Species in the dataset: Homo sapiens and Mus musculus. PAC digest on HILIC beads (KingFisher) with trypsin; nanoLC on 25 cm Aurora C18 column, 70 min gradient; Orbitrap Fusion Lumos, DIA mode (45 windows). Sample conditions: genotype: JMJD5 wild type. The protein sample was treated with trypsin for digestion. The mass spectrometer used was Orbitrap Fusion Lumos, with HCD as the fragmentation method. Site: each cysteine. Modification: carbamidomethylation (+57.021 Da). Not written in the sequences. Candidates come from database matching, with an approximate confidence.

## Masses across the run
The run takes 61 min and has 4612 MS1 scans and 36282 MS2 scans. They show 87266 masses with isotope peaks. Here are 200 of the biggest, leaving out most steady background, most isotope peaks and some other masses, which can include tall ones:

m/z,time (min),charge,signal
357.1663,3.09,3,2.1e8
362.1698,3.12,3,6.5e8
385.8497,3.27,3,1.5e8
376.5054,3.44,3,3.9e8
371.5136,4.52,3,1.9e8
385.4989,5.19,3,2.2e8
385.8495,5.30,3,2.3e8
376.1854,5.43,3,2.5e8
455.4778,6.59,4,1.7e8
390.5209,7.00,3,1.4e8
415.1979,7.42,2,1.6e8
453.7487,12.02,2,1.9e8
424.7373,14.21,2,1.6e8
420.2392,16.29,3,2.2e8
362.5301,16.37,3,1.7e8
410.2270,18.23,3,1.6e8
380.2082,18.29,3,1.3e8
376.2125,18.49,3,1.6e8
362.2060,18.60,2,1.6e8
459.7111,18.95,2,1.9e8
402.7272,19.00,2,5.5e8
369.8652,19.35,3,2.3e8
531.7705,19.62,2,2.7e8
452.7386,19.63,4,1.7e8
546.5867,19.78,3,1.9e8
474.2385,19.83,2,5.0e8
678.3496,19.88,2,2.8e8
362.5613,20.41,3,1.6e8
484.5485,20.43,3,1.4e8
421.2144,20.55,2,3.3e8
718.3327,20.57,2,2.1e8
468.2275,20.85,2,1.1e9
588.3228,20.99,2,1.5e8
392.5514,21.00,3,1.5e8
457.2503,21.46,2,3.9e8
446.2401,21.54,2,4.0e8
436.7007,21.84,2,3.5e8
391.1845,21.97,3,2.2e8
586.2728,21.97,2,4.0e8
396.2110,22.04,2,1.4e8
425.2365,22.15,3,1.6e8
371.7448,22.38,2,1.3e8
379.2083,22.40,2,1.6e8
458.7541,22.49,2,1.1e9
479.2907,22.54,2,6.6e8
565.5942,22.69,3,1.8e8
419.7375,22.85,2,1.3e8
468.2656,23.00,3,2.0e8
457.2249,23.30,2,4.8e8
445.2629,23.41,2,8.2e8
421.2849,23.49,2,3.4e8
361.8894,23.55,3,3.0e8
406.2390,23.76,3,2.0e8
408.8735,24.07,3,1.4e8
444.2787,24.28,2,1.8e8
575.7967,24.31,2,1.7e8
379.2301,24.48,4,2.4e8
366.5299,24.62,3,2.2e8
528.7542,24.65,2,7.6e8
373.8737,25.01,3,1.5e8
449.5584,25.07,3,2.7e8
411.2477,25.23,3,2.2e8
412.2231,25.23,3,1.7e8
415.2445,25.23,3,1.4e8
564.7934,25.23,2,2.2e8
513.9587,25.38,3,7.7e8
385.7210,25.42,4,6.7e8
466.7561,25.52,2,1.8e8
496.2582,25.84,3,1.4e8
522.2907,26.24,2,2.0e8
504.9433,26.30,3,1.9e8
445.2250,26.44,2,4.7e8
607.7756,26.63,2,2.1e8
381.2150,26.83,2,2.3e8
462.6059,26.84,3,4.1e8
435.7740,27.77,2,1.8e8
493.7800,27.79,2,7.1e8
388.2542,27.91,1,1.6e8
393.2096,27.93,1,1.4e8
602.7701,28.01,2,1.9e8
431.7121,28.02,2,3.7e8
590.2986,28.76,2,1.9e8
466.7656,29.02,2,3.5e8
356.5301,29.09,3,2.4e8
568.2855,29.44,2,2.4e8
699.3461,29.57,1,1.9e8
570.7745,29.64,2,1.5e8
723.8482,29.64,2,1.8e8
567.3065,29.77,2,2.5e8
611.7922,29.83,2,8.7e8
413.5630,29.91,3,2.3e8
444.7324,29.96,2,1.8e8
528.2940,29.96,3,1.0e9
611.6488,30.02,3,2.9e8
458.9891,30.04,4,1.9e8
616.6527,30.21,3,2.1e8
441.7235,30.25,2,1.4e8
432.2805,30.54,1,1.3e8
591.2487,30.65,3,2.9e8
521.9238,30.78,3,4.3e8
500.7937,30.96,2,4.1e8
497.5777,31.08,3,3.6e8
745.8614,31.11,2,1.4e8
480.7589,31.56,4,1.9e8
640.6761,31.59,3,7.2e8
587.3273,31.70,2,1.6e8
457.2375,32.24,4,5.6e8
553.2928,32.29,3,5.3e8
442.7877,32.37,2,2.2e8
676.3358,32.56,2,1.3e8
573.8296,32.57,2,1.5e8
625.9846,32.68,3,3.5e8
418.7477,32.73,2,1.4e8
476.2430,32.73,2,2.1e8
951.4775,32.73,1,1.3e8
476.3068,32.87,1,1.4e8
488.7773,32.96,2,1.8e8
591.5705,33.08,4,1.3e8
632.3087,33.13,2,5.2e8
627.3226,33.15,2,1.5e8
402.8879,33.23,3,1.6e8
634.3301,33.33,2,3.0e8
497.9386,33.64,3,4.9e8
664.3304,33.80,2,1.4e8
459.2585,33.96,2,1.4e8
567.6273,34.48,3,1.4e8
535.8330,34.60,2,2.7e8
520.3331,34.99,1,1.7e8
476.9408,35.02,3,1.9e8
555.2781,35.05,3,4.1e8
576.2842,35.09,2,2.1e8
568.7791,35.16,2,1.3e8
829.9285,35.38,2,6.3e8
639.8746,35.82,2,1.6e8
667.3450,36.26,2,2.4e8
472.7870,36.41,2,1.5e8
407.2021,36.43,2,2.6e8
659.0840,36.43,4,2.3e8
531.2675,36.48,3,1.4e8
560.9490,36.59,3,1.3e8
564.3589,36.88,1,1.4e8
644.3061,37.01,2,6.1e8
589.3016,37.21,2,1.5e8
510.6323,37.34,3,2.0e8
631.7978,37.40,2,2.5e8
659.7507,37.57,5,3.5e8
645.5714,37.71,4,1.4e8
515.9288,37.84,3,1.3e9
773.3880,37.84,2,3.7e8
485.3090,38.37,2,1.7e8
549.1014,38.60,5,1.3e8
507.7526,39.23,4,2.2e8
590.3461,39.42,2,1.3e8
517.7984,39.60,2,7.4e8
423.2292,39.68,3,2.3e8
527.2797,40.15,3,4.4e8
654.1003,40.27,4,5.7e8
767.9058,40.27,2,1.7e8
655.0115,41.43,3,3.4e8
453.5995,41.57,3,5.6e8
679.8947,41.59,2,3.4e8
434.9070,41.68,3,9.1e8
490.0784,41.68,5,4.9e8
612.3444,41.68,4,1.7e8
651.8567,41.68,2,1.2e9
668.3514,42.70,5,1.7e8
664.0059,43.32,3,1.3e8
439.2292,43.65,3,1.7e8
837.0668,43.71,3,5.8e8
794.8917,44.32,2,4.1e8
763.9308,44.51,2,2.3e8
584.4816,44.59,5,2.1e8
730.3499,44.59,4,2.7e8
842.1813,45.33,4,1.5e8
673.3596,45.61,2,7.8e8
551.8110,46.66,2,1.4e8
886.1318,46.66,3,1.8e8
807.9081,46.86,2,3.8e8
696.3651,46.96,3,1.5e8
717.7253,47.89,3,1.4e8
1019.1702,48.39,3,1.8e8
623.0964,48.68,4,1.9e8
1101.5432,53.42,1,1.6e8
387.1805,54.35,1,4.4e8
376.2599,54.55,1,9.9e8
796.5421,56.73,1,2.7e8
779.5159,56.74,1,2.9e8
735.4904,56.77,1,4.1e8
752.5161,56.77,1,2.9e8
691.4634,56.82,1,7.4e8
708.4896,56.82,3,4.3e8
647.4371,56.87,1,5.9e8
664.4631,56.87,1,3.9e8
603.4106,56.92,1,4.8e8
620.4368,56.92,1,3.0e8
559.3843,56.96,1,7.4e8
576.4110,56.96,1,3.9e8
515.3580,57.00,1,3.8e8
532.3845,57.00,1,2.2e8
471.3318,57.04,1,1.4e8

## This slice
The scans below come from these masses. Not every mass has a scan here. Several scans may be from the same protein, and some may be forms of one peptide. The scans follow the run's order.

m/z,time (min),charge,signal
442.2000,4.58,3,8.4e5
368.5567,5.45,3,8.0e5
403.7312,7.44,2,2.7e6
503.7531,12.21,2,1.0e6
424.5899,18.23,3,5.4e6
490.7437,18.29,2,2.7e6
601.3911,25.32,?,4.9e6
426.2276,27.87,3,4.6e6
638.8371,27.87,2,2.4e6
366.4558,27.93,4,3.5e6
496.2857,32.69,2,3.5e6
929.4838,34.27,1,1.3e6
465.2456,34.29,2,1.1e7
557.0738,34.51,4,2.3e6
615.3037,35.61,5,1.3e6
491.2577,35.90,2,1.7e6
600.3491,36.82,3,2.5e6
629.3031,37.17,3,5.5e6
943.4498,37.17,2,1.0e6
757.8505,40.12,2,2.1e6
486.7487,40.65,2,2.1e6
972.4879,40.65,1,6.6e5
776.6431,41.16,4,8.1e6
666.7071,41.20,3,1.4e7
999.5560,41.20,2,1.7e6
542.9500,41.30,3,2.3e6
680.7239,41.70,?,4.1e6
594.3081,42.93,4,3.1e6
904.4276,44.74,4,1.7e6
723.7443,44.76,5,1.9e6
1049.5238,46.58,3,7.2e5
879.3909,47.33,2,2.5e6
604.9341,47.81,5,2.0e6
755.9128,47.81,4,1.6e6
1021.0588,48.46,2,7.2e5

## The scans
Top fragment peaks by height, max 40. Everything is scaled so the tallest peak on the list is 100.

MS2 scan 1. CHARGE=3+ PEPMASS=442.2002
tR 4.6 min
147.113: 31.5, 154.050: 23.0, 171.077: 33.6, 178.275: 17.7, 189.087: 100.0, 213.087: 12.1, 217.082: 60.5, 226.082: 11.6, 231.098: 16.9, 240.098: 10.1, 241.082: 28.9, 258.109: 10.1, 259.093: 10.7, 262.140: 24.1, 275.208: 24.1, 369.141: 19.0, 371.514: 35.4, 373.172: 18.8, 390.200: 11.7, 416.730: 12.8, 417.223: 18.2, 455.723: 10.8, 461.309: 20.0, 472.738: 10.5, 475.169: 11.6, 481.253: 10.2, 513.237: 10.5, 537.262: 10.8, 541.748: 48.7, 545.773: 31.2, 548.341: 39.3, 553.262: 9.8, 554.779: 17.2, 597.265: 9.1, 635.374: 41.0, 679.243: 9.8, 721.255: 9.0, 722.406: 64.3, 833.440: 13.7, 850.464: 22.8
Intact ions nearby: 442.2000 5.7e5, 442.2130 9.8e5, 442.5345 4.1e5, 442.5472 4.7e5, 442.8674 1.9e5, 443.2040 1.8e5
Explained peaks:
m/z 147.11: y1 +K
m/z 262.14: y2 +D
m/z 390.20: y3 +Q
m/z 553.26: y4 +Y
m/z 455.72: y7++ +RSN
m/z 513.24: y8++ +D
m/z 541.75: y9++ +G
m/z 373.17: y3-NH3
m/z 597.27: y10-NH3++
m/z 226.08: b2-NH3
Match: NQGDRSNYQDK
Posterior probability: 99%
Runners-up: nothing close
Probable second peptide in the scan: SEEEQSSSSVKK, charge 3, m/z 442.21; its peaks: b2 217.08, y2 275.21, y4 461.31, b4 475.17, y5 548.34, y6 635.37, y7 722.41, y8 850.46

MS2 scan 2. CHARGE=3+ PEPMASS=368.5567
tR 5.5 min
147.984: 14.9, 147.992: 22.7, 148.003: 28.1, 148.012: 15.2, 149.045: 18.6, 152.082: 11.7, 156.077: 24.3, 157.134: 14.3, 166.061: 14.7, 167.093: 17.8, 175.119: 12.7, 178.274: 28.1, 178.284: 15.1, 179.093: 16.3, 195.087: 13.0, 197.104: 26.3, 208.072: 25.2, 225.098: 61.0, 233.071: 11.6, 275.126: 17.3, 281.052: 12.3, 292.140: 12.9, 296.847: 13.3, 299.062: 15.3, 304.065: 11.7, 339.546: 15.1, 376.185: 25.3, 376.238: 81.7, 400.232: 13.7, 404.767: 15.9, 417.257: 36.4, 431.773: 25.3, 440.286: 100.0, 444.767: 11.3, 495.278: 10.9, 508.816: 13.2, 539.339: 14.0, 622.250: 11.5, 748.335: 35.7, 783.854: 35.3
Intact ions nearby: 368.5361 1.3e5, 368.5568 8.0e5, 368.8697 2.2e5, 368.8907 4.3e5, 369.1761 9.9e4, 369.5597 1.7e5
Explained peaks:
m/z 539.34: y4
m/z 404.77: y6++ +IR
m/z 440.29: y7++ +A
m/z 508.82: y8++ +H
m/z 339.55: y8+++
m/z 225.10: b2 +SH
m/z 431.77: y7-NH3++
m/z 197.10: a2
Match: SHAIRVHRK
Posterior probability: 98%
Runners-up: nothing close

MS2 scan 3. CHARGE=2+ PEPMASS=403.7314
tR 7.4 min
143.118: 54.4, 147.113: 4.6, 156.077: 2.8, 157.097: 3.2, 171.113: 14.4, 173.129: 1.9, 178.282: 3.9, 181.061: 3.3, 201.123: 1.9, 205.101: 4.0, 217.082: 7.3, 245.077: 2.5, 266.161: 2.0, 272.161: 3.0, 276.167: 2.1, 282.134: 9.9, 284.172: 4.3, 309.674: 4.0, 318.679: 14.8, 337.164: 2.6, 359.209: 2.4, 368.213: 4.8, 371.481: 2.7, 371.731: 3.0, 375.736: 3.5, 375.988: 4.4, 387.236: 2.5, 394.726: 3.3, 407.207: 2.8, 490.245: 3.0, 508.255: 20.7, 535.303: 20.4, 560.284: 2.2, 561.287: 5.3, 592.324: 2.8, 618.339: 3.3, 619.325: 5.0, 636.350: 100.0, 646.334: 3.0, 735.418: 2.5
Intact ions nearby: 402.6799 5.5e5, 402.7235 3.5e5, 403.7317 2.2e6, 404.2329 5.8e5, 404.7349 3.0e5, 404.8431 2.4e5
Explained peaks:
m/z 147.11: y1 +K
m/z 535.30: y4 +MTR
m/z 636.35: y5 +T
m/z 318.68: y5++
m/z 735.42: y6 +V
m/z 368.21: y6++
m/z 171.11: b2 +AV
m/z 272.16: b3 +T
m/z 387.24: y3-NH3
m/z 618.34: y5-H2O
m/z 619.33: y5-NH3
m/z 309.67: y5-H2O++
m/z 359.21: y6-H2O++
m/z 143.12: a2
m/z 394.73: precursor-H2O++
m/z 173.13: VT-CO internal
m/z 201.12: VT internal
m/z 490.25: TMTR internal
Match: AVTMTRK
Posterior probability: 90%
Runners-up: nothing close

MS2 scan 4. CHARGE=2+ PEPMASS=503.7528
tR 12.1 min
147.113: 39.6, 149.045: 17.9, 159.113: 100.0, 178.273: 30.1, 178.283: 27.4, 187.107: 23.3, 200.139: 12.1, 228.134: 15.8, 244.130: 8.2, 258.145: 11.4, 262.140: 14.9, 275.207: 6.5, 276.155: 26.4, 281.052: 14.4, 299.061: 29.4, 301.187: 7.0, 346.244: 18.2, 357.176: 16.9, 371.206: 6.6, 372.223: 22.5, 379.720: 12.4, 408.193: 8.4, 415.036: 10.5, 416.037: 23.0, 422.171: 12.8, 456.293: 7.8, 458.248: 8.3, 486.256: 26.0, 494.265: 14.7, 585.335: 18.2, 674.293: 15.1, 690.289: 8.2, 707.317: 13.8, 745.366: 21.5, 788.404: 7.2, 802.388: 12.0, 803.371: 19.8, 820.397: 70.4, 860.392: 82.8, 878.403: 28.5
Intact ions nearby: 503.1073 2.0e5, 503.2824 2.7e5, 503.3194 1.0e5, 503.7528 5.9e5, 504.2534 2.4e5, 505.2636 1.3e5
Explained peaks:
m/z 147.11: y1 +K
m/z 262.14: y2 +D
m/z 422.17: y3 +C
m/z 707.32: y5 +RE
m/z 820.40: y6 +L
m/z 187.11: b2 +SV
m/z 456.29: b4 +LR
m/z 585.34: b5 +E
m/z 745.37: b6 +C
m/z 860.39: b7 +D
m/z 244.13: y2-H2O
m/z 690.29: y5-NH3
m/z 802.39: y6-H2O
m/z 803.37: y6-NH3
m/z 159.11: a2
Match: SVLRECDK
Posterior probability: 99%
Runners-up: nothing close

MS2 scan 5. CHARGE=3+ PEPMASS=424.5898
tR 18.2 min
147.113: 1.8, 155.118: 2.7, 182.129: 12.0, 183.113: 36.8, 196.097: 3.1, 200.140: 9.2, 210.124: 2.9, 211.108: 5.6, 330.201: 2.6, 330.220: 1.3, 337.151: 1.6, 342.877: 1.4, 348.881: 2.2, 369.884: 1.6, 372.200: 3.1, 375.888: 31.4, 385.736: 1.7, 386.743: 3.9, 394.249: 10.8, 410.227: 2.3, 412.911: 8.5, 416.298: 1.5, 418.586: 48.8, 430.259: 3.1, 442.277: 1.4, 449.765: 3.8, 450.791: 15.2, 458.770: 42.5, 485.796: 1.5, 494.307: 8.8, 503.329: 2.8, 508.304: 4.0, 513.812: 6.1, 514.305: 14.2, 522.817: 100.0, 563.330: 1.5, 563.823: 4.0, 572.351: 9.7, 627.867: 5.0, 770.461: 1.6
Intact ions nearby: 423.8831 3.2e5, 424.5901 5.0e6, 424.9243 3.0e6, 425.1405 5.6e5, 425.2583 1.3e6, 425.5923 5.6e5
Explained peaks:
m/z 147.11: y1 +K
m/z 416.30: y3 +IR
m/z 503.33: y4 +S
m/z 330.22: y5++ +R
m/z 394.25: y6++ +Q
m/z 450.79: y7++ +I
m/z 494.31: y8++ +S
m/z 522.82: y9++ +G
m/z 348.88: y9+++
m/z 572.35: y10++ +V
m/z 563.33: b10++
m/z 770.46: y6-NH3
m/z 385.74: y6-NH3++
m/z 442.28: y7-NH3++
m/z 485.80: y8-NH3++
m/z 513.81: y9-H2O++
m/z 514.31: y9-NH3++
m/z 210.12: b2-H2O
m/z 211.11: b2-NH3
m/z 200.14: a2
m/z 418.59: precursor-H2O+++
m/z 372.20: QRS internal
Match: QVGSIQRSIRK
Posterior probability: 99%
Runners-up: nothing close

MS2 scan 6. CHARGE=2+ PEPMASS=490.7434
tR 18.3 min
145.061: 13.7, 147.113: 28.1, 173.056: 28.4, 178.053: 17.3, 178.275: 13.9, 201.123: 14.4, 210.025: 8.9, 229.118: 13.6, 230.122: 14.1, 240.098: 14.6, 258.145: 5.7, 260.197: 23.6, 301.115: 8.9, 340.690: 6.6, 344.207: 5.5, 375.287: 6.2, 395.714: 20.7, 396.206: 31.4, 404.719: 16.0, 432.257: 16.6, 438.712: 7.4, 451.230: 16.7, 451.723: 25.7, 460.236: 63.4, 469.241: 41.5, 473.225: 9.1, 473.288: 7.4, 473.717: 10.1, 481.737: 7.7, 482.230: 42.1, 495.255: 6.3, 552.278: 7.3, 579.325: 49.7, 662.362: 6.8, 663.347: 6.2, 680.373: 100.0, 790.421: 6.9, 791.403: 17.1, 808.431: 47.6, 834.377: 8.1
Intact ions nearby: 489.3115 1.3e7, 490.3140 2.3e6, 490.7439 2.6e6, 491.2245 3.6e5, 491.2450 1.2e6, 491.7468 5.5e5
Explained peaks:
m/z 147.11: y1 +K
m/z 432.26: y3 +RE
m/z 579.33: y4 +F
m/z 680.37: y5 +T
m/z 340.69: y5++
m/z 808.43: y6 +Q
m/z 404.72: y6++
m/z 173.06: b1 +[Carbamyl]-E
m/z 301.12: b2 +Q
m/z 834.38: b6
m/z 258.15: y2-H2O
m/z 662.36: y5-H2O
m/z 663.35: y5-NH3
m/z 790.42: y6-H2O
m/z 791.40: y6-NH3
m/z 395.71: y6-H2O++
m/z 396.21: y6-NH3++
m/z 145.06: a1
m/z 481.74: precursor-H2O++
m/z 482.23: precursor-NH3++
Match: [Carbamyl]-EQTFREK
Posterior probability: 90%
Runners-up: nothing close

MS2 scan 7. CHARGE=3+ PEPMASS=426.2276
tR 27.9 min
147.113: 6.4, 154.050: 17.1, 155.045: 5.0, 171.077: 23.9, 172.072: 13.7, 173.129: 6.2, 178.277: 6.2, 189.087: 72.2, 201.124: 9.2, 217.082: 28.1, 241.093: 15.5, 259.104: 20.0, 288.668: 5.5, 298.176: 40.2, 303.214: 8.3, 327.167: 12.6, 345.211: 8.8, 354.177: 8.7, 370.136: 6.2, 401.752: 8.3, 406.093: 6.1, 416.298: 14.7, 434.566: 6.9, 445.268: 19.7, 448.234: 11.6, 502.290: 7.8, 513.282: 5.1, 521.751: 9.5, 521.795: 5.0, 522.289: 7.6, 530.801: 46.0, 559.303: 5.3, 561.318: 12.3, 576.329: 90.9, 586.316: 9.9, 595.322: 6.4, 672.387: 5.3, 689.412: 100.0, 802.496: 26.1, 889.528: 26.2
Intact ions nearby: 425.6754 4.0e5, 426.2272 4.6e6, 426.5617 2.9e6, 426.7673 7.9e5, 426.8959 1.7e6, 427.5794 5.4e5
Explained peaks:
m/z 147.11: y1 +K
m/z 303.21: y2 +R
m/z 416.30: y3 +L
m/z 576.33: y4 +C
m/z 288.67: y4++
m/z 689.41: y5 +I
m/z 345.21: y5++
m/z 802.50: y6 +L
m/z 401.75: y6++
m/z 889.53: y7 +S
m/z 445.27: y7++
m/z 502.29: y8++ +N
m/z 530.80: y9++ +G
m/z 595.32: y10++ +E
m/z 217.08: b2 +SE
m/z 559.30: y4-NH3
m/z 672.39: y5-NH3
m/z 521.80: y9-H2O++
m/z 522.29: y9-NH3++
m/z 586.32: y10-H2O++
m/z 370.14: b4-H2O
m/z 189.09: a2
m/z 172.07: GN internal
m/z 173.13: SL-CO internal
m/z 201.12: SL internal
m/z 241.09: GNS-H2O internal
m/z 259.10: GNS internal
Match: SEGNSLICLRK
Posterior probability: 99%
Runners-up: nothing close

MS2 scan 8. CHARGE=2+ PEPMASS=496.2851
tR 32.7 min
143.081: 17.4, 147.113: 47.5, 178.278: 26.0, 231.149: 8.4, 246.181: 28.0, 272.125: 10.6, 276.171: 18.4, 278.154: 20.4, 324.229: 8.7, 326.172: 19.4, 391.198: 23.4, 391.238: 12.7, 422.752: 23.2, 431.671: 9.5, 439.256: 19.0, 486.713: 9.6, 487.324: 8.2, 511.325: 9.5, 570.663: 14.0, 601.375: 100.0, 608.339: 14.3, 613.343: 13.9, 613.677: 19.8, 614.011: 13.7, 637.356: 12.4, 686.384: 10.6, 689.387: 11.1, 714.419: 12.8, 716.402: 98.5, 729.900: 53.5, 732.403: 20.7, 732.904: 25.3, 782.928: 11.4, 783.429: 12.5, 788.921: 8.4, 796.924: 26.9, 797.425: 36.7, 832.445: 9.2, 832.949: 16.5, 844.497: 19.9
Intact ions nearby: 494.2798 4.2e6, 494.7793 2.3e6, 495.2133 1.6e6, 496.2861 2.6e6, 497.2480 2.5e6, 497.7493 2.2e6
Explained peaks:
m/z 147.11: y1 +K
m/z 278.15: y2 +M
m/z 391.24: y3 +L
m/z 601.38: y5 +PL
m/z 716.40: y6 +D
m/z 844.50: y7 +K
m/z 422.75: y7++
m/z 276.17: b2 +FK
m/z 391.20: b3 +D
m/z 714.42: b6 +PLL
m/z 324.23: PLL internal
m/z 326.17: DPL internal
m/z 439.26: DPLL internal
Match: FKDPLLMK
Posterior probability: 99%
Runners-up: nothing close

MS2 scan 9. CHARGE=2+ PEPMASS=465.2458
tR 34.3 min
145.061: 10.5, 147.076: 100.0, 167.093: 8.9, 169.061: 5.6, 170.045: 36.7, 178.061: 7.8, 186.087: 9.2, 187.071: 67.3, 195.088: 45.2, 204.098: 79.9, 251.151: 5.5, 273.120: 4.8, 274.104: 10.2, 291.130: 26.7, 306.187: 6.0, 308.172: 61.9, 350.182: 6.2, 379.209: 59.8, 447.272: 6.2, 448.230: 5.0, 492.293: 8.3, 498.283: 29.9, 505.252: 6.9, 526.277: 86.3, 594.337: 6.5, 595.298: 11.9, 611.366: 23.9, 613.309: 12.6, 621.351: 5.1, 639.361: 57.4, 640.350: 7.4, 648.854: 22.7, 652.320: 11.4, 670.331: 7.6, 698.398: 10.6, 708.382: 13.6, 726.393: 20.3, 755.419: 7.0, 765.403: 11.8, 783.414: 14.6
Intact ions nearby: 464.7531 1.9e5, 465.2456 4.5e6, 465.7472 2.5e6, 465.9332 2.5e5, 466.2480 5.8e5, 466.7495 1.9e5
Explained peaks:
m/z 147.08: y1 +Q
m/z 204.10: y2 +G
m/z 291.13: y3 +S
m/z 195.09: b2 +GH
m/z 308.17: b3 +L
m/z 379.21: b4 +A
m/z 526.28: b5 +F
m/z 639.36: b6 +L
m/z 726.39: b7 +S
m/z 783.41: b8 +G
m/z 186.09: y2-H2O
m/z 187.07: y2-NH3
m/z 273.12: y3-H2O
m/z 274.10: y3-NH3
m/z 621.35: b6-H2O
m/z 708.38: b7-H2O
m/z 765.40: b8-H2O
m/z 167.09: a2
m/z 498.28: a5
m/z 611.37: a6
m/z 698.40: a7
m/z 755.42: a8
m/z 145.06: SG internal
m/z 251.15: HL internal
Match: GHLAFLSGQ
Posterior probability: 99%
Runners-up: nothing close

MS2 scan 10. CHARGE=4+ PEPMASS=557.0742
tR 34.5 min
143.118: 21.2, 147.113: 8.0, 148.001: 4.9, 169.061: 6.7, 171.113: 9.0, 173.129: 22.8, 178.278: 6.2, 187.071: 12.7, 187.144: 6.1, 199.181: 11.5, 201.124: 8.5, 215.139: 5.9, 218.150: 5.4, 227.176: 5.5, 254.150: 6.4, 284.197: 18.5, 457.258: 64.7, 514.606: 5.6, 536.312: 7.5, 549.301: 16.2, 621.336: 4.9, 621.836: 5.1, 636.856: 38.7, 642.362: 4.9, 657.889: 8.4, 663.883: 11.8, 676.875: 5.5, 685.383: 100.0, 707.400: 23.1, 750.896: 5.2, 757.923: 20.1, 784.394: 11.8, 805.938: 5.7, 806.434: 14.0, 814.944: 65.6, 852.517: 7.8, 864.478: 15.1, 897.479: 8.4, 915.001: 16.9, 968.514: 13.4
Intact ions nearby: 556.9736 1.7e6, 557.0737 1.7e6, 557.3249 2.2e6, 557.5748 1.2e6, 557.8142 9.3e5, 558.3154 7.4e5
Explained peaks:
m/z 147.11: y1 +K
m/z 187.14: y3++ +LI
m/z 663.88: y12++
m/z 707.40: y13++ +S
m/z 757.92: y14++ +T
m/z 814.94: y15++ +N
m/z 864.48: y16++ +V
m/z 915.00: y17++ +T
m/z 171.11: b2 +GL
m/z 284.20: b3 +L
m/z 805.94: y15-H2O++
m/z 806.43: y15-NH3++
m/z 143.12: a2
Match: GLLLTVNTSSQNGRPGRTLIK
Posterior probability: 99%
Runners-up: nothing close

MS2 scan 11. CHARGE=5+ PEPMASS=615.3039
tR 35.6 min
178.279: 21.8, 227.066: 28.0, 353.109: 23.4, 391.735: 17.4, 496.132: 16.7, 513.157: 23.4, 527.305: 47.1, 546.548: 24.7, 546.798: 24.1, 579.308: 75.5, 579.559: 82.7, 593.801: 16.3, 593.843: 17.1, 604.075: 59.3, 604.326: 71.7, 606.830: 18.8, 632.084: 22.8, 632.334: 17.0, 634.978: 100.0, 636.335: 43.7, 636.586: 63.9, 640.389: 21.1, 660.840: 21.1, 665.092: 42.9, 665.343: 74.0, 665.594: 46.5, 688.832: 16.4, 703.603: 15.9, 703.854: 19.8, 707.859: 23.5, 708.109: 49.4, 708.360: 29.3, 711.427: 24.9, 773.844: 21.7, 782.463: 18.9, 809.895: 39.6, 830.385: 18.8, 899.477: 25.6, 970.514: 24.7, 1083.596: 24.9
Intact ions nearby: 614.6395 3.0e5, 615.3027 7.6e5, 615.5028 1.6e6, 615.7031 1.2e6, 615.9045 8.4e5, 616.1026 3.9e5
Explained peaks:
m/z 527.31: y4
m/z 640.39: y5 +I
m/z 711.43: y6 +A
m/z 782.46: y7 +A
m/z 391.74: y7++
m/z 227.07: b2-H2O
m/z 513.16: b5-H2O
Match: EDGNDEVMTPSRPRTTEDLFAAIHRSK
Posterior probability: 60%
Runners-up: something unlisted (prob. 40%)

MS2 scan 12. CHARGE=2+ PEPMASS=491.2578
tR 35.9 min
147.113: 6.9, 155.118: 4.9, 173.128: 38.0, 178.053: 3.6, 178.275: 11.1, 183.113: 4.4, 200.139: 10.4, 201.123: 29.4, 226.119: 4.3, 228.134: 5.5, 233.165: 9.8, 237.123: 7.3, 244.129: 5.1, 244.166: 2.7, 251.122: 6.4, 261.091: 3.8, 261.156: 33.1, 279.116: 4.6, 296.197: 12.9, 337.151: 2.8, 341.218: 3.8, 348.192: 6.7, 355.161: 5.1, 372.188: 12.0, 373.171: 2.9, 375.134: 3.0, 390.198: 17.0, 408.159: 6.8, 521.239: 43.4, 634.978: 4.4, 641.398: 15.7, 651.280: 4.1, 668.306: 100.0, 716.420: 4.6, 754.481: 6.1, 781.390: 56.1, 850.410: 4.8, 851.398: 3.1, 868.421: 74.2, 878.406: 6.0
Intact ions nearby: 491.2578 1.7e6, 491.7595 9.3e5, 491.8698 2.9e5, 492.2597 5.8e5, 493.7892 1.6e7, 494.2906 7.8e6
Explained peaks:
m/z 147.11: y1 +K
m/z 261.16: y2 +N
m/z 390.20: y3 +E
m/z 521.24: y4 +M
m/z 668.31: y5 +F
m/z 781.39: y6 +I
m/z 868.42: y7 +S
m/z 201.12: b2 +LS
m/z 244.13: y2-NH3
m/z 372.19: y3-H2O
m/z 373.17: y3-NH3
m/z 651.28: y5-NH3
m/z 850.41: y7-H2O
m/z 851.40: y7-NH3
m/z 183.11: b2-H2O
m/z 296.20: b3-H2O
m/z 173.13: a2
m/z 251.12: FM-CO internal
m/z 261.09: ME internal
m/z 279.12: FM internal
m/z 348.19: SIF internal
m/z 375.13: MEN internal
m/z 408.16: FME internal
Match: LSIFMENK
Posterior probability: 99%
Runners-up: nothing close

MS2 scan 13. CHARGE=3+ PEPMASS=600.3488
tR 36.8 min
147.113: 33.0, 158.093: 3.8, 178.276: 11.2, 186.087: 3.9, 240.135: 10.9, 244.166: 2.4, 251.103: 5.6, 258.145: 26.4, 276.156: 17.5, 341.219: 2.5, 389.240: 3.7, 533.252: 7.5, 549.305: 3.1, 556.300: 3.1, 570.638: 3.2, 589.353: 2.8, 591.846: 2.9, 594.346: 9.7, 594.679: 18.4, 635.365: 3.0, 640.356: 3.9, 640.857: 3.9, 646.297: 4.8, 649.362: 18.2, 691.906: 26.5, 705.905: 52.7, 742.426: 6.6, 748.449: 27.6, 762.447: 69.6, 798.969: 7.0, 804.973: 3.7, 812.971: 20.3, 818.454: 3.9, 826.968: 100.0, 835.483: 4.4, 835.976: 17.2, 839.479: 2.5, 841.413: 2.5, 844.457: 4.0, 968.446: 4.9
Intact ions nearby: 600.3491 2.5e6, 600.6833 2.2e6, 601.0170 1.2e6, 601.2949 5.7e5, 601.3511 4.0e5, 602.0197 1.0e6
Explained peaks:
m/z 147.11: y1 +K
m/z 276.16: y2 +E
m/z 389.24: y3 +L
m/z 589.35: y5 +SL
m/z 186.09: b2 +NA
m/z 549.31: b9++
m/z 649.36: b11++ +LS
m/z 705.91: b12++ +L
m/z 762.45: b13++ +L
m/z 826.97: b14++ +E
m/z 258.15: y2-H2O
m/z 742.43: y12-NH3++
m/z 798.97: y13-NH3++
m/z 640.36: b11-H2O++
m/z 818.45: b14-NH3++
m/z 158.09: a2
m/z 594.35: precursor-H2O+++
m/z 594.68: precursor-NH3+++
m/z 640.86: b11-H2O++ isotope
Match: NALIRRMNQLSLLEK
Posterior probability: 99%
Runners-up: nothing close

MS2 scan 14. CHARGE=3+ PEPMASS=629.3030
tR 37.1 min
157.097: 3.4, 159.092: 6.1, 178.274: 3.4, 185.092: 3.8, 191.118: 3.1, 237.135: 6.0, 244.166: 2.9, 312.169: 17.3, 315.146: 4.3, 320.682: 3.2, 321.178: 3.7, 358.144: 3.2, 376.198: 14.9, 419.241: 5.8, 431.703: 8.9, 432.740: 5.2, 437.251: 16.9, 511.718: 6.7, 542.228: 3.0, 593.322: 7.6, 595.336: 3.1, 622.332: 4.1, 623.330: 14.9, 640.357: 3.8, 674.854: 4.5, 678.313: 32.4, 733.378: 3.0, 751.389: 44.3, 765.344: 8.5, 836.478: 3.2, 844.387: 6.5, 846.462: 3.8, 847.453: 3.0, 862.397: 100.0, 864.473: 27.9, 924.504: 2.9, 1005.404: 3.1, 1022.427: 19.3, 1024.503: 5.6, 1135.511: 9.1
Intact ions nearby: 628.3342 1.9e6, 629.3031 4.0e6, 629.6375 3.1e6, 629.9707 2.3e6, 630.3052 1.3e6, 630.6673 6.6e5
Explained peaks:
m/z 321.18: y3 +SSK
m/z 678.31: y6 +PME
m/z 765.34: y7 +S
m/z 862.40: y8 +P
m/z 431.70: y8++
m/z 1022.43: y9 +C
m/z 511.72: y9++
m/z 1135.51: y10 +L
m/z 237.14: b2 +HV
m/z 437.25: b4 +TV
m/z 623.33: b5 +W
m/z 312.17: b5++
m/z 751.39: b6 +Q
m/z 376.20: b6++
m/z 864.47: b7 +L
m/z 432.74: b7++
m/z 1024.50: b8 +C
m/z 844.39: y8-H2O
m/z 1005.40: y9-NH3
m/z 419.24: b4-H2O
m/z 733.38: b6-H2O
m/z 846.46: b7-H2O
m/z 847.45: b7-NH3
m/z 595.34: a5
m/z 836.48: a7
m/z 157.10: PS-CO internal
m/z 185.09: PS internal
m/z 315.15: WQ internal
m/z 358.14: PME internal
m/z 542.23: PSPME internal
m/z 159.09: Imm-W
Match: HVTVWQLCPSPMESSK
Posterior probability: 99%
Runners-up: nothing close

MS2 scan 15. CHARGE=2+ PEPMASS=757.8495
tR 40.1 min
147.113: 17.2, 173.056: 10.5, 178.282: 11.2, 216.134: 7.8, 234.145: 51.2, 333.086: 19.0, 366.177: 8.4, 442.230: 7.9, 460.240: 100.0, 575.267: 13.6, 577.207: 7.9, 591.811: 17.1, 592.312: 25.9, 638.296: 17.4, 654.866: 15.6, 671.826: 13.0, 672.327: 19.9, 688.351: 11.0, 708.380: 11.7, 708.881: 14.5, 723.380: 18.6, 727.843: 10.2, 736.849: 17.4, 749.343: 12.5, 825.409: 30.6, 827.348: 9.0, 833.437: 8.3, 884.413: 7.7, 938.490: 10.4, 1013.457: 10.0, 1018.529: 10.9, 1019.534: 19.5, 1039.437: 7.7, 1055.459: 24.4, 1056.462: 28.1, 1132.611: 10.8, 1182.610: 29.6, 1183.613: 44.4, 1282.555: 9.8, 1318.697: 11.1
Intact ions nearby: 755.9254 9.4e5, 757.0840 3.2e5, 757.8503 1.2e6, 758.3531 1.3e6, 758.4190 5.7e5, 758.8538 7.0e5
Explained peaks:
m/z 147.11: y1 +K
m/z 234.15: y2 +S
m/z 460.24: y4 +PE
m/z 575.27: y5 +D
m/z 688.35: y6 +I
m/z 825.41: y7 +H
m/z 938.49: y8 +L
m/z 1182.61: y10 +PF
m/z 591.81: y10++
m/z 671.83: y11++ +C
m/z 173.06: b1 +[Carbamyl]-E
m/z 333.09: b2 +C
m/z 577.21: b4 +PF
m/z 827.35: b6 +LH
m/z 1055.46: b8 +ID
m/z 216.13: y2-H2O
m/z 442.23: y4-H2O
m/z 749.34: precursor-NH3++
m/z 366.18: HID internal
m/z 723.38: PFLHID internal
m/z 672.33: y11++ isotope
m/z 1056.46: b8 isotope
Match: [Carbamyl]-ECPFLHIDPESK
Posterior probability: 90%
Runners-up: nothing close

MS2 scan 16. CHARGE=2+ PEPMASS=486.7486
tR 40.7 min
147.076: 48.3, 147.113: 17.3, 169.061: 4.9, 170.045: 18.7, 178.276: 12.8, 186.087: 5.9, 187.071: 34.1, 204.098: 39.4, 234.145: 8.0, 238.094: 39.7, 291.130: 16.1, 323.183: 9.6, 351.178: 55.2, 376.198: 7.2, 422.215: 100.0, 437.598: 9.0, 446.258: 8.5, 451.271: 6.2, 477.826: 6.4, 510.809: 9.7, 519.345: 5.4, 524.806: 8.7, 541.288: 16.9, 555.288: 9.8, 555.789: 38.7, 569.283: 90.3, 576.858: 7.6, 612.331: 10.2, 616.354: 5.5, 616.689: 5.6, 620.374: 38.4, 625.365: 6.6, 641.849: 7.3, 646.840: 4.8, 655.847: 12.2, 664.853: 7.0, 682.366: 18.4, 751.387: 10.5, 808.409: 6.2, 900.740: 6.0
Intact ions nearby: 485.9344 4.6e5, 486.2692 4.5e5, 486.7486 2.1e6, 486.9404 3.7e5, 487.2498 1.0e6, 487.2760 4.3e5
Against scan 9, the neutral mass is about 43.01 Da heavier. Recurring here: that scan's y1, y2 and y3. Shifted by that mass: that scan's b2 to 238.09, b3 to 351.18, b4 to 422.22, b5 to 569.28, b6 to 682.37.
Explained peaks:
m/z 147.08: y1 +Q
m/z 204.10: y2 +G
m/z 291.13: y3 +S
m/z 238.09: b2 +[Carbamyl]-GH
m/z 351.18: b3 +L
m/z 422.22: b4 +A
m/z 569.28: b5 +F
m/z 682.37: b6 +L
m/z 186.09: y2-H2O
m/z 187.07: y2-NH3
m/z 751.39: b7-H2O
m/z 376.20: b7-H2O++
m/z 808.41: b8-H2O
m/z 323.18: a3
m/z 541.29: a5
Match: [Carbamyl]-GHLAFLSGQ
Posterior probability: 90%
Runners-up: nothing close

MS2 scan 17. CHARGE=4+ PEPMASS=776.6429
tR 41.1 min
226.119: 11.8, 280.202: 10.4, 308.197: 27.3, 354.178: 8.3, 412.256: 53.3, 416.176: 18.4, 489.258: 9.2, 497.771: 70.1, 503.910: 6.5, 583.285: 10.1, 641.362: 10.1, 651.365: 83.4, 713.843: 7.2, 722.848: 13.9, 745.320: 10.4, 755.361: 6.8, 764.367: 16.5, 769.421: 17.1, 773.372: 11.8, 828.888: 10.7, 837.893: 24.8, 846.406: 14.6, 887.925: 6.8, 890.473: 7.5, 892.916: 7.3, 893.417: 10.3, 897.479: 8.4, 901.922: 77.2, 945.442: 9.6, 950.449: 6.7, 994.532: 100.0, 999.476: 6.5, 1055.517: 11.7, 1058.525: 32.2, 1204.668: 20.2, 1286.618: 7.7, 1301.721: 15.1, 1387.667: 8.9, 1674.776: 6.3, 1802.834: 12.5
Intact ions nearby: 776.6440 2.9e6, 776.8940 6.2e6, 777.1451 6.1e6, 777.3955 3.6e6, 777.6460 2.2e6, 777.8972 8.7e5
Explained peaks:
m/z 412.26: y4
m/z 641.36: y6 +TQ
m/z 769.42: y7 +Q
m/z 897.48: y8 +Q
m/z 994.53: y9 +P
m/z 497.77: y9++
m/z 1204.67: y11 +PL
m/z 1301.72: y12 +P
m/z 651.37: y12++
m/z 416.18: b3 +FMH
m/z 945.44: b7
m/z 1058.53: b8 +L
m/z 1286.62: b10 +PM
m/z 722.85: b12++ +GT
m/z 773.37: b13++ +T
m/z 1674.78: b14 +E
m/z 837.89: b14++
m/z 1802.83: b15 +Q
m/z 901.92: b15++
m/z 950.45: b16++ +P
m/z 1055.52: b18++ +PL
m/z 489.26: y9-NH3++
m/z 713.84: b12-H2O++
m/z 764.37: b13-H2O++
m/z 828.89: b14-H2O++
m/z 892.92: b15-H2O++
m/z 893.42: b15-NH3++
m/z 226.12: QP internal
m/z 308.20: PPL internal
m/z 354.18: PQQ internal
m/z 583.29: PQQTQ internal
Match: FMHPRFELPMGTTEQPPLPQQTQPPAK
Posterior probability: 99%
Runners-up: nothing close

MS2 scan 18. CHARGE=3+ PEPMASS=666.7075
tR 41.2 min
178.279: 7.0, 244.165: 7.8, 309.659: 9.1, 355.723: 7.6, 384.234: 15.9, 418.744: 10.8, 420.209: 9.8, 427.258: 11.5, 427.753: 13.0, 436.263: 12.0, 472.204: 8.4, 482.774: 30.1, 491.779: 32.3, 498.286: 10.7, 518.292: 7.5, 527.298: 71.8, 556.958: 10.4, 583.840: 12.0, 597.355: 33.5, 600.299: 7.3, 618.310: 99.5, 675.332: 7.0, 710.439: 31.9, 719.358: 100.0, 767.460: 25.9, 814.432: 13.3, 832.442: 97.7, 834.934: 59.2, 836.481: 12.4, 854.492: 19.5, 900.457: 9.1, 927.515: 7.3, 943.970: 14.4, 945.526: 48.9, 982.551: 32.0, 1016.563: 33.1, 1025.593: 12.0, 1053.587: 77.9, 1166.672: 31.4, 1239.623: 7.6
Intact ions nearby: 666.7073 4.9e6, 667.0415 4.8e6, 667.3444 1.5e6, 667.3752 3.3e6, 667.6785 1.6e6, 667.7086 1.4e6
Explained peaks:
m/z 420.21: y4
m/z 618.31: y6 +PT
m/z 309.66: y6++
m/z 719.36: y7 +T
m/z 832.44: y8 +L
m/z 945.53: y9 +L
m/z 1016.56: y10 +A
m/z 498.29: b4
m/z 597.36: b5 +V
m/z 710.44: b6 +L
m/z 355.72: b6++
m/z 767.46: b7 +G
m/z 384.23: b7++
m/z 854.49: b8 +S
m/z 427.75: b8++
m/z 982.55: b9 +Q
m/z 491.78: b9++
m/z 1053.59: b10 +A
m/z 527.30: b10++
m/z 1166.67: b11 +L
m/z 583.84: b11++
m/z 600.30: y6-H2O
m/z 814.43: y8-H2O
m/z 927.52: y9-H2O
m/z 836.48: b8-H2O
m/z 418.74: b8-H2O++
m/z 482.77: b9-H2O++
m/z 518.29: b10-H2O++
m/z 1025.59: a10
m/z 472.20: PTSAD internal
Match: RPLMVLGSQALLTPTSADK
Posterior probability: 99%
Runners-up: nothing close

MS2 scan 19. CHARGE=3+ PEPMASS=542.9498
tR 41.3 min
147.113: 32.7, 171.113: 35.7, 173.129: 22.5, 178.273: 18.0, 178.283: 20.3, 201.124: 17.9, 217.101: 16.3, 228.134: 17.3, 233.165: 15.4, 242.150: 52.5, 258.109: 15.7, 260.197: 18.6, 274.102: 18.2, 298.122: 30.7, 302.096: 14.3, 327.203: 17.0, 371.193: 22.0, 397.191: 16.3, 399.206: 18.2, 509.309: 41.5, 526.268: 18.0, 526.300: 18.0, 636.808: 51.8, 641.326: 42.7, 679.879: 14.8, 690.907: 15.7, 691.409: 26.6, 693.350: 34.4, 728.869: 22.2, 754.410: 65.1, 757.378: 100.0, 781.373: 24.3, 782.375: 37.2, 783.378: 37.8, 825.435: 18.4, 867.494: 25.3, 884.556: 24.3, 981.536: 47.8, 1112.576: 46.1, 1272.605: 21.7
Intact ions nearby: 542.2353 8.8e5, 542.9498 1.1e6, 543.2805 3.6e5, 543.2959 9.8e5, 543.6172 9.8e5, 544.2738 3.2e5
Explained peaks:
m/z 147.11: y1 +K
m/z 260.20: y2 +L
m/z 526.30: y4 +HE
m/z 641.33: y5 +D
m/z 754.41: y6 +I
m/z 867.49: y7 +I
m/z 981.54: y8 +N
m/z 1112.58: y9 +M
m/z 1272.61: y10 +C
m/z 636.81: y10++
m/z 693.35: y11++ +L
m/z 728.87: y12++ +A
m/z 757.38: y13++ +G
m/z 171.11: b2 +IG
m/z 242.15: b3 +A
m/z 228.13: NI internal
Match: IGALCMNIIDHELK
Posterior probability: 99%
Runners-up: nothing close

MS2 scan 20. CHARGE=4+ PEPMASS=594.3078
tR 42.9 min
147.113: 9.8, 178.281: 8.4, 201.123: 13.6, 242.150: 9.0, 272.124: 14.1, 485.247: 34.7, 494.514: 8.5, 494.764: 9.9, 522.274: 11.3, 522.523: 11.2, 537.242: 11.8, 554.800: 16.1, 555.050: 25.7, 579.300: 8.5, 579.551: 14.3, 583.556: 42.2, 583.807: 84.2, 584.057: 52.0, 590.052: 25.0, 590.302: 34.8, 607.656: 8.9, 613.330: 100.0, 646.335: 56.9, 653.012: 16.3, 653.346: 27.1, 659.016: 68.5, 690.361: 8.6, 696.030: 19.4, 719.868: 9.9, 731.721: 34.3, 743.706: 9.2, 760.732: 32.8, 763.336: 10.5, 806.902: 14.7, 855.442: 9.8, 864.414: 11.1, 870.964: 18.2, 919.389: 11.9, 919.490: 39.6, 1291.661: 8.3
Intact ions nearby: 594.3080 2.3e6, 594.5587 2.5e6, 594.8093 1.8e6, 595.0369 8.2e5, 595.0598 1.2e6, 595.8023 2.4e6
Explained peaks:
m/z 147.11: y1 +K
m/z 870.96: y14++
m/z 919.49: y15++ +P
m/z 613.33: y15+++
m/z 659.02: y16+++ +H
m/z 494.51: y16++++
m/z 554.80: y18++++ +LQ
m/z 272.12: b2 +[Carbamyl]-DL
m/z 537.24: b4 +QH
m/z 590.05: precursor-NH3++++
m/z 494.76: y16++++ isotope
m/z 555.05: y18++++ isotope
m/z 590.30: precursor-NH3++++ isotope
Match: [Carbamyl]-DLQHPNEFIRGSTLRFLCK
Posterior probability: 35%
Runners-up: something unlisted (prob. 65%)

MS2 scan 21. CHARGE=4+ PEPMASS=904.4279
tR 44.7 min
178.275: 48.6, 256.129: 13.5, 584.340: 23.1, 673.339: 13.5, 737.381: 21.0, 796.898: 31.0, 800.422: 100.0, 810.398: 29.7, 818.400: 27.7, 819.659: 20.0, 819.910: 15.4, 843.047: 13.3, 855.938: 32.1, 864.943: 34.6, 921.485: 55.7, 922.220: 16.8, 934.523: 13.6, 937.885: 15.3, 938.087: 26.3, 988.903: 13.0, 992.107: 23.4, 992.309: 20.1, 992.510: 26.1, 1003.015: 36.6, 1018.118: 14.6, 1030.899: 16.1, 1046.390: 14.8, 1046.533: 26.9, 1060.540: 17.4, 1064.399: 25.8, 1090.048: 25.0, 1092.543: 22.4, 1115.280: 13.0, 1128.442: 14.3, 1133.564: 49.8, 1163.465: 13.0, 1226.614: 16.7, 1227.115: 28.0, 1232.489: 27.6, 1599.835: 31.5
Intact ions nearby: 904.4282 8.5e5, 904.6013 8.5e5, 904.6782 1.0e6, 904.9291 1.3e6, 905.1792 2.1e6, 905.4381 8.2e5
Explained peaks:
m/z 673.34: y5
m/z 810.40: y6 +H
m/z 1060.54: y8 +HI
m/z 1599.84: y13
m/z 800.42: y13++
m/z 864.94: y14++ +E
m/z 921.49: y15++ +L
m/z 1003.02: y16++ +Y
m/z 1046.53: y17++ +S
m/z 1090.05: y18++ +S
m/z 1133.56: y19++ +S
m/z 1226.61: y21++ +SV
m/z 1064.40: b10
m/z 1163.47: b11 +V
m/z 855.94: y14-H2O++
m/z 1046.39: b10-H2O
m/z 1232.49: b12-H2O
m/z 1227.12: y21++ isotope
Match: EATDSETNSEVSVSSSYLEPLDLTHIHFNQHK
Posterior probability: 90%
Runners-up: nothing close

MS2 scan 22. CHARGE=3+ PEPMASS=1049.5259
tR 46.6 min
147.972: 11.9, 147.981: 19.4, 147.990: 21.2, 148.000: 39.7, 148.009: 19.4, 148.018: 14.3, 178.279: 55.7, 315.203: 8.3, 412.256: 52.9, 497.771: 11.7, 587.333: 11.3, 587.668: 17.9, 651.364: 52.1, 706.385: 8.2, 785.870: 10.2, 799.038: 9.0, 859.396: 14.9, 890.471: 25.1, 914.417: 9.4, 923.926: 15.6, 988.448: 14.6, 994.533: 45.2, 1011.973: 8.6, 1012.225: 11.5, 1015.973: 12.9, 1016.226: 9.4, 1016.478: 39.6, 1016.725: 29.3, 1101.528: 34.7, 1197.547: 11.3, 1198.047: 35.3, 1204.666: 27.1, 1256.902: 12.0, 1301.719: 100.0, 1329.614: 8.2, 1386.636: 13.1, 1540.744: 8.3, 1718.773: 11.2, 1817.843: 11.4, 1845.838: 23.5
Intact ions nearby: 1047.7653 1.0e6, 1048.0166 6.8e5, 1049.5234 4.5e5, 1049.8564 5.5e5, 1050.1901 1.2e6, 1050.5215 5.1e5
Explained peaks: none
Match: unassigned

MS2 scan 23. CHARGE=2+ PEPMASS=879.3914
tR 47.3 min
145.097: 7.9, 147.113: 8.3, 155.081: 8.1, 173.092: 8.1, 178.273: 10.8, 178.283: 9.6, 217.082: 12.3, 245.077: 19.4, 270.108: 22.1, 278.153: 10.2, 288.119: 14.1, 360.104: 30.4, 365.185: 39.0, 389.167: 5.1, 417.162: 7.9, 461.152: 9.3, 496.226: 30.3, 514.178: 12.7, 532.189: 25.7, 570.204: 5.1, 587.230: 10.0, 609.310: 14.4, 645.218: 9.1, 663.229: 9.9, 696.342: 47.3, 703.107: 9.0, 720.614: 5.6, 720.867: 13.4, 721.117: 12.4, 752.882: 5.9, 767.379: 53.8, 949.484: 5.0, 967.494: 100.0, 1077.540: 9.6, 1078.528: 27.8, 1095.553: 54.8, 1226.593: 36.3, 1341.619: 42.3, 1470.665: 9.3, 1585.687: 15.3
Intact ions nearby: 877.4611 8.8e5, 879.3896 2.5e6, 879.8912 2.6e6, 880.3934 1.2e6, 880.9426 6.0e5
Explained peaks:
m/z 147.11: y1 +K
m/z 278.15: y2 +M
m/z 365.19: y3 +S
m/z 496.23: y4 +M
m/z 609.31: y5 +L
m/z 696.34: y6 +S
m/z 767.38: y7 +A
m/z 967.49: y9 +SL
m/z 1095.55: y10 +Q
m/z 1226.59: y11 +M
m/z 1341.62: y12 +D
m/z 1470.67: y13 +E
m/z 1585.69: y14 +D
m/z 173.09: b2 +AT
m/z 288.12: b3 +D
m/z 417.16: b4 +E
m/z 532.19: b5 +D
m/z 663.23: b6 +M
m/z 949.48: y9-H2O
m/z 1077.54: y10-H2O
m/z 1078.53: y10-NH3
m/z 155.08: b2-H2O
m/z 270.11: b3-H2O
m/z 514.18: b5-H2O
m/z 645.22: b6-H2O
m/z 145.10: a2
m/z 389.17: a4
m/z 217.08: TD internal
m/z 245.08: DE internal
m/z 360.10: DED internal
m/z 461.15: TDED internal
Match: ATDEDMQSLASLMSMK
Posterior probability: 99%
Runners-up: nothing close

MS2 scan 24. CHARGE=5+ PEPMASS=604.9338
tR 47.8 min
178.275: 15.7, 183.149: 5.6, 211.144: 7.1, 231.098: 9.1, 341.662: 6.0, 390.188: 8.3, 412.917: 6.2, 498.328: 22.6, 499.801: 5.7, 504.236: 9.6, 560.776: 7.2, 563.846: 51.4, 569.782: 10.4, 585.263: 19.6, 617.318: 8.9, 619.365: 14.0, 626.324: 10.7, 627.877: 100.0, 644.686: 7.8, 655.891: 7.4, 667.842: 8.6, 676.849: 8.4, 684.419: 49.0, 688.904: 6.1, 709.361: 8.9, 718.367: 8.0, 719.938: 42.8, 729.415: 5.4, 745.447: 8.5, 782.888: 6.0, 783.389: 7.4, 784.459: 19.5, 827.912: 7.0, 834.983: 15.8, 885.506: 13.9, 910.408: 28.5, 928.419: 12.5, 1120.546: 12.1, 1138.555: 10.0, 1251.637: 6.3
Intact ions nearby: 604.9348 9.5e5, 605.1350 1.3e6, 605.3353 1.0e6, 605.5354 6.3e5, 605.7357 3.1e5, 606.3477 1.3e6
Explained peaks:
m/z 498.33: y8++
m/z 563.85: y9++ +M
m/z 627.88: y10++ +Q
m/z 684.42: y11++ +L
m/z 719.94: y12++ +A
m/z 784.46: y13++ +E
m/z 834.98: y14++ +T
m/z 885.51: y15++ +T
m/z 928.42: b8
m/z 1138.56: b10 +PL
m/z 569.78: b10++
m/z 1251.64: b11 +I
m/z 626.32: b11++
m/z 676.85: b12++ +T
m/z 619.37: y10-NH3++
m/z 585.26: b5-H2O
m/z 341.66: b6-H2O++
m/z 390.19: b7-H2O++
m/z 910.41: b8-H2O
m/z 504.24: b9-H2O++
m/z 1120.55: b10-H2O
m/z 560.78: b10-H2O++
m/z 617.32: b11-H2O++
m/z 667.84: b12-H2O++
m/z 718.37: b13-H2O++
m/z 782.89: b14-H2O++
m/z 231.10: a2
m/z 183.15: PL-CO internal
m/z 211.14: PL internal
m/z 783.39: b14-H2O++ isotope
Match: EETSRPPMPLITTEALQMVQLRPVRK
Posterior probability: 90%
Runners-up: nothing close

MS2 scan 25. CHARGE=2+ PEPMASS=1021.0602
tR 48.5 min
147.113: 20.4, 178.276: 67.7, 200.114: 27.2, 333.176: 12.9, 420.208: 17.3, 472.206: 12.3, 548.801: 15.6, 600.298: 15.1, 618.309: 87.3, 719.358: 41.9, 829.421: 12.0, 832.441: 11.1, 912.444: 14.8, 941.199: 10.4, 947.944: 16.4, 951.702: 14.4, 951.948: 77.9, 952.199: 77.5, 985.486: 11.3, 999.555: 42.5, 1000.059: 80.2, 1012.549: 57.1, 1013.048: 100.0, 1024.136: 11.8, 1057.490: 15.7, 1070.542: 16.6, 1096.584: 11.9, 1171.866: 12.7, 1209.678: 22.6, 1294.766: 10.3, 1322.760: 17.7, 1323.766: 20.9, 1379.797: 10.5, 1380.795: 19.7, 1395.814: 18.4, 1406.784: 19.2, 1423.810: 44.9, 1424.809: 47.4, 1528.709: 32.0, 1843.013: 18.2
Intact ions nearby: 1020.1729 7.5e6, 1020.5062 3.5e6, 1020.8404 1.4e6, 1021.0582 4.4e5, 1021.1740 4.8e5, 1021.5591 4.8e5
Explained peaks: none
Match: no peptide assigned

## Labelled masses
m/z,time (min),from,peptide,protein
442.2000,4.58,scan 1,NQGDRSNYQDK,NHSL1
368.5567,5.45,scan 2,SHAIRVHRK,DHX35
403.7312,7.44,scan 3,AVTMTRK,WDCP
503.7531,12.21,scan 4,SVLRECDK,NHSL1
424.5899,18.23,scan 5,QVGSIQRSIRK,NHSL1
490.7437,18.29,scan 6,[Carbamyl]-EQTFREK,ILVBL
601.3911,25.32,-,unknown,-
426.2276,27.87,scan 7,SEGNSLICLRK,WDCP
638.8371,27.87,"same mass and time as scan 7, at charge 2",SEGNSLICLRK,WDCP
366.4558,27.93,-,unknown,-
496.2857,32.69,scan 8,FKDPLLMK,KIFAP3
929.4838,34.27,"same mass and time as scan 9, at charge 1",GHLAFLSGQ,CPSF4
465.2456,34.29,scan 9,GHLAFLSGQ,CPSF4
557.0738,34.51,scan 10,GLLLTVNTSSQNGRPGRTLIK,WDCP
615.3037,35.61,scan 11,EDGNDEVMTPSRPRTTEDLFAAIHRSK (uncertain),"NHSL1, if the peptide is right"
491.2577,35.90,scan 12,LSIFMENK,KIFAP3
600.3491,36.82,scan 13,NALIRRMNQLSLLEK,EHBP1
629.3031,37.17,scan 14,HVTVWQLCPSPMESSK,WDCP
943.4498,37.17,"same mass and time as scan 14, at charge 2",HVTVWQLCPSPMESSK,WDCP
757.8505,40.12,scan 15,[Carbamyl]-ECPFLHIDPESK,CPSF4
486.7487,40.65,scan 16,[Carbamyl]-GHLAFLSGQ,CPSF4
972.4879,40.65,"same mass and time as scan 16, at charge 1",[Carbamyl]-GHLAFLSGQ,CPSF4
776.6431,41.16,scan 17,FMHPRFELPMGTTEQPPLPQQTQPPAK,CPSF4
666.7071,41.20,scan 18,RPLMVLGSQALLTPTSADK,ILVBL
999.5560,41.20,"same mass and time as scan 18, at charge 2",RPLMVLGSQALLTPTSADK,ILVBL
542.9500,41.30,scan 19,IGALCMNIIDHELK,KIFAP3
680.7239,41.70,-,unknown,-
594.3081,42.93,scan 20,[Carbamyl]-DLQHPNEFIRGSTLRFLCK (only a guess),"COPB1, if the peptide is right"
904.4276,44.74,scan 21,EATDSETNSEVSVSSSYLEPLDLTHIHFNQHK,WDCP
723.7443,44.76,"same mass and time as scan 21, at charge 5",EATDSETNSEVSVSSSYLEPLDLTHIHFNQHK,WDCP
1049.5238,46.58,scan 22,unknown,-
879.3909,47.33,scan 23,ATDEDMQSLASLMSMK,EHBP1
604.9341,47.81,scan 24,EETSRPPMPLITTEALQMVQLRPVRK,NHSL1
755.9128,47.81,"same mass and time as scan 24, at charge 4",EETSRPPMPLITTEALQMVQLRPVRK,NHSL1
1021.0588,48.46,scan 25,unknown,-

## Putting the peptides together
- Scans 1, 4, 5 and 24: 4 peptides of NHS-like protein 1 (NHSL1, Q5SYE7). These scans cover residues 115-122, 651-661, 1062-1087 and 1405-1415 of its 1610 residues. Scan 11 may belong here too.
- Scans 3, 7, 10, 14 and 21: 5 peptides of WD repeat and coiled-coil-containing protein (WDCP, Q9H6R7). These scans cover residues 84-99, 263-305, 327-333 and 477-497 of its 721 residues.
- Scans 6 and 18: 2 peptides of 2-hydroxyacyl-CoA lyase 2 (ILVBL, A1L0T0). These scans cover residues 285-303 and 430-436 of its 632 residues.
- Scans 8, 12 and 19: 3 peptides of Kinesin-associated protein 3 (KIFAP3, Q92845). These scans cover residues 219-232, 330-337 and 478-485 of its 792 residues.
- Scans 9, 15, 16 and 17: 3 peptides of Cleavage and polyadenylation specificity factor subunit 4 (CPSF4, O95639). These scans cover residues 109-120, 164-190 and 261-269 of its 269 residues.
- Scans 13 and 23: 2 peptides of EH domain-binding protein 1 (EHBP1, Q8NDI1). These scans cover residues 164-179 and 1127-1141 of its 1231 residues.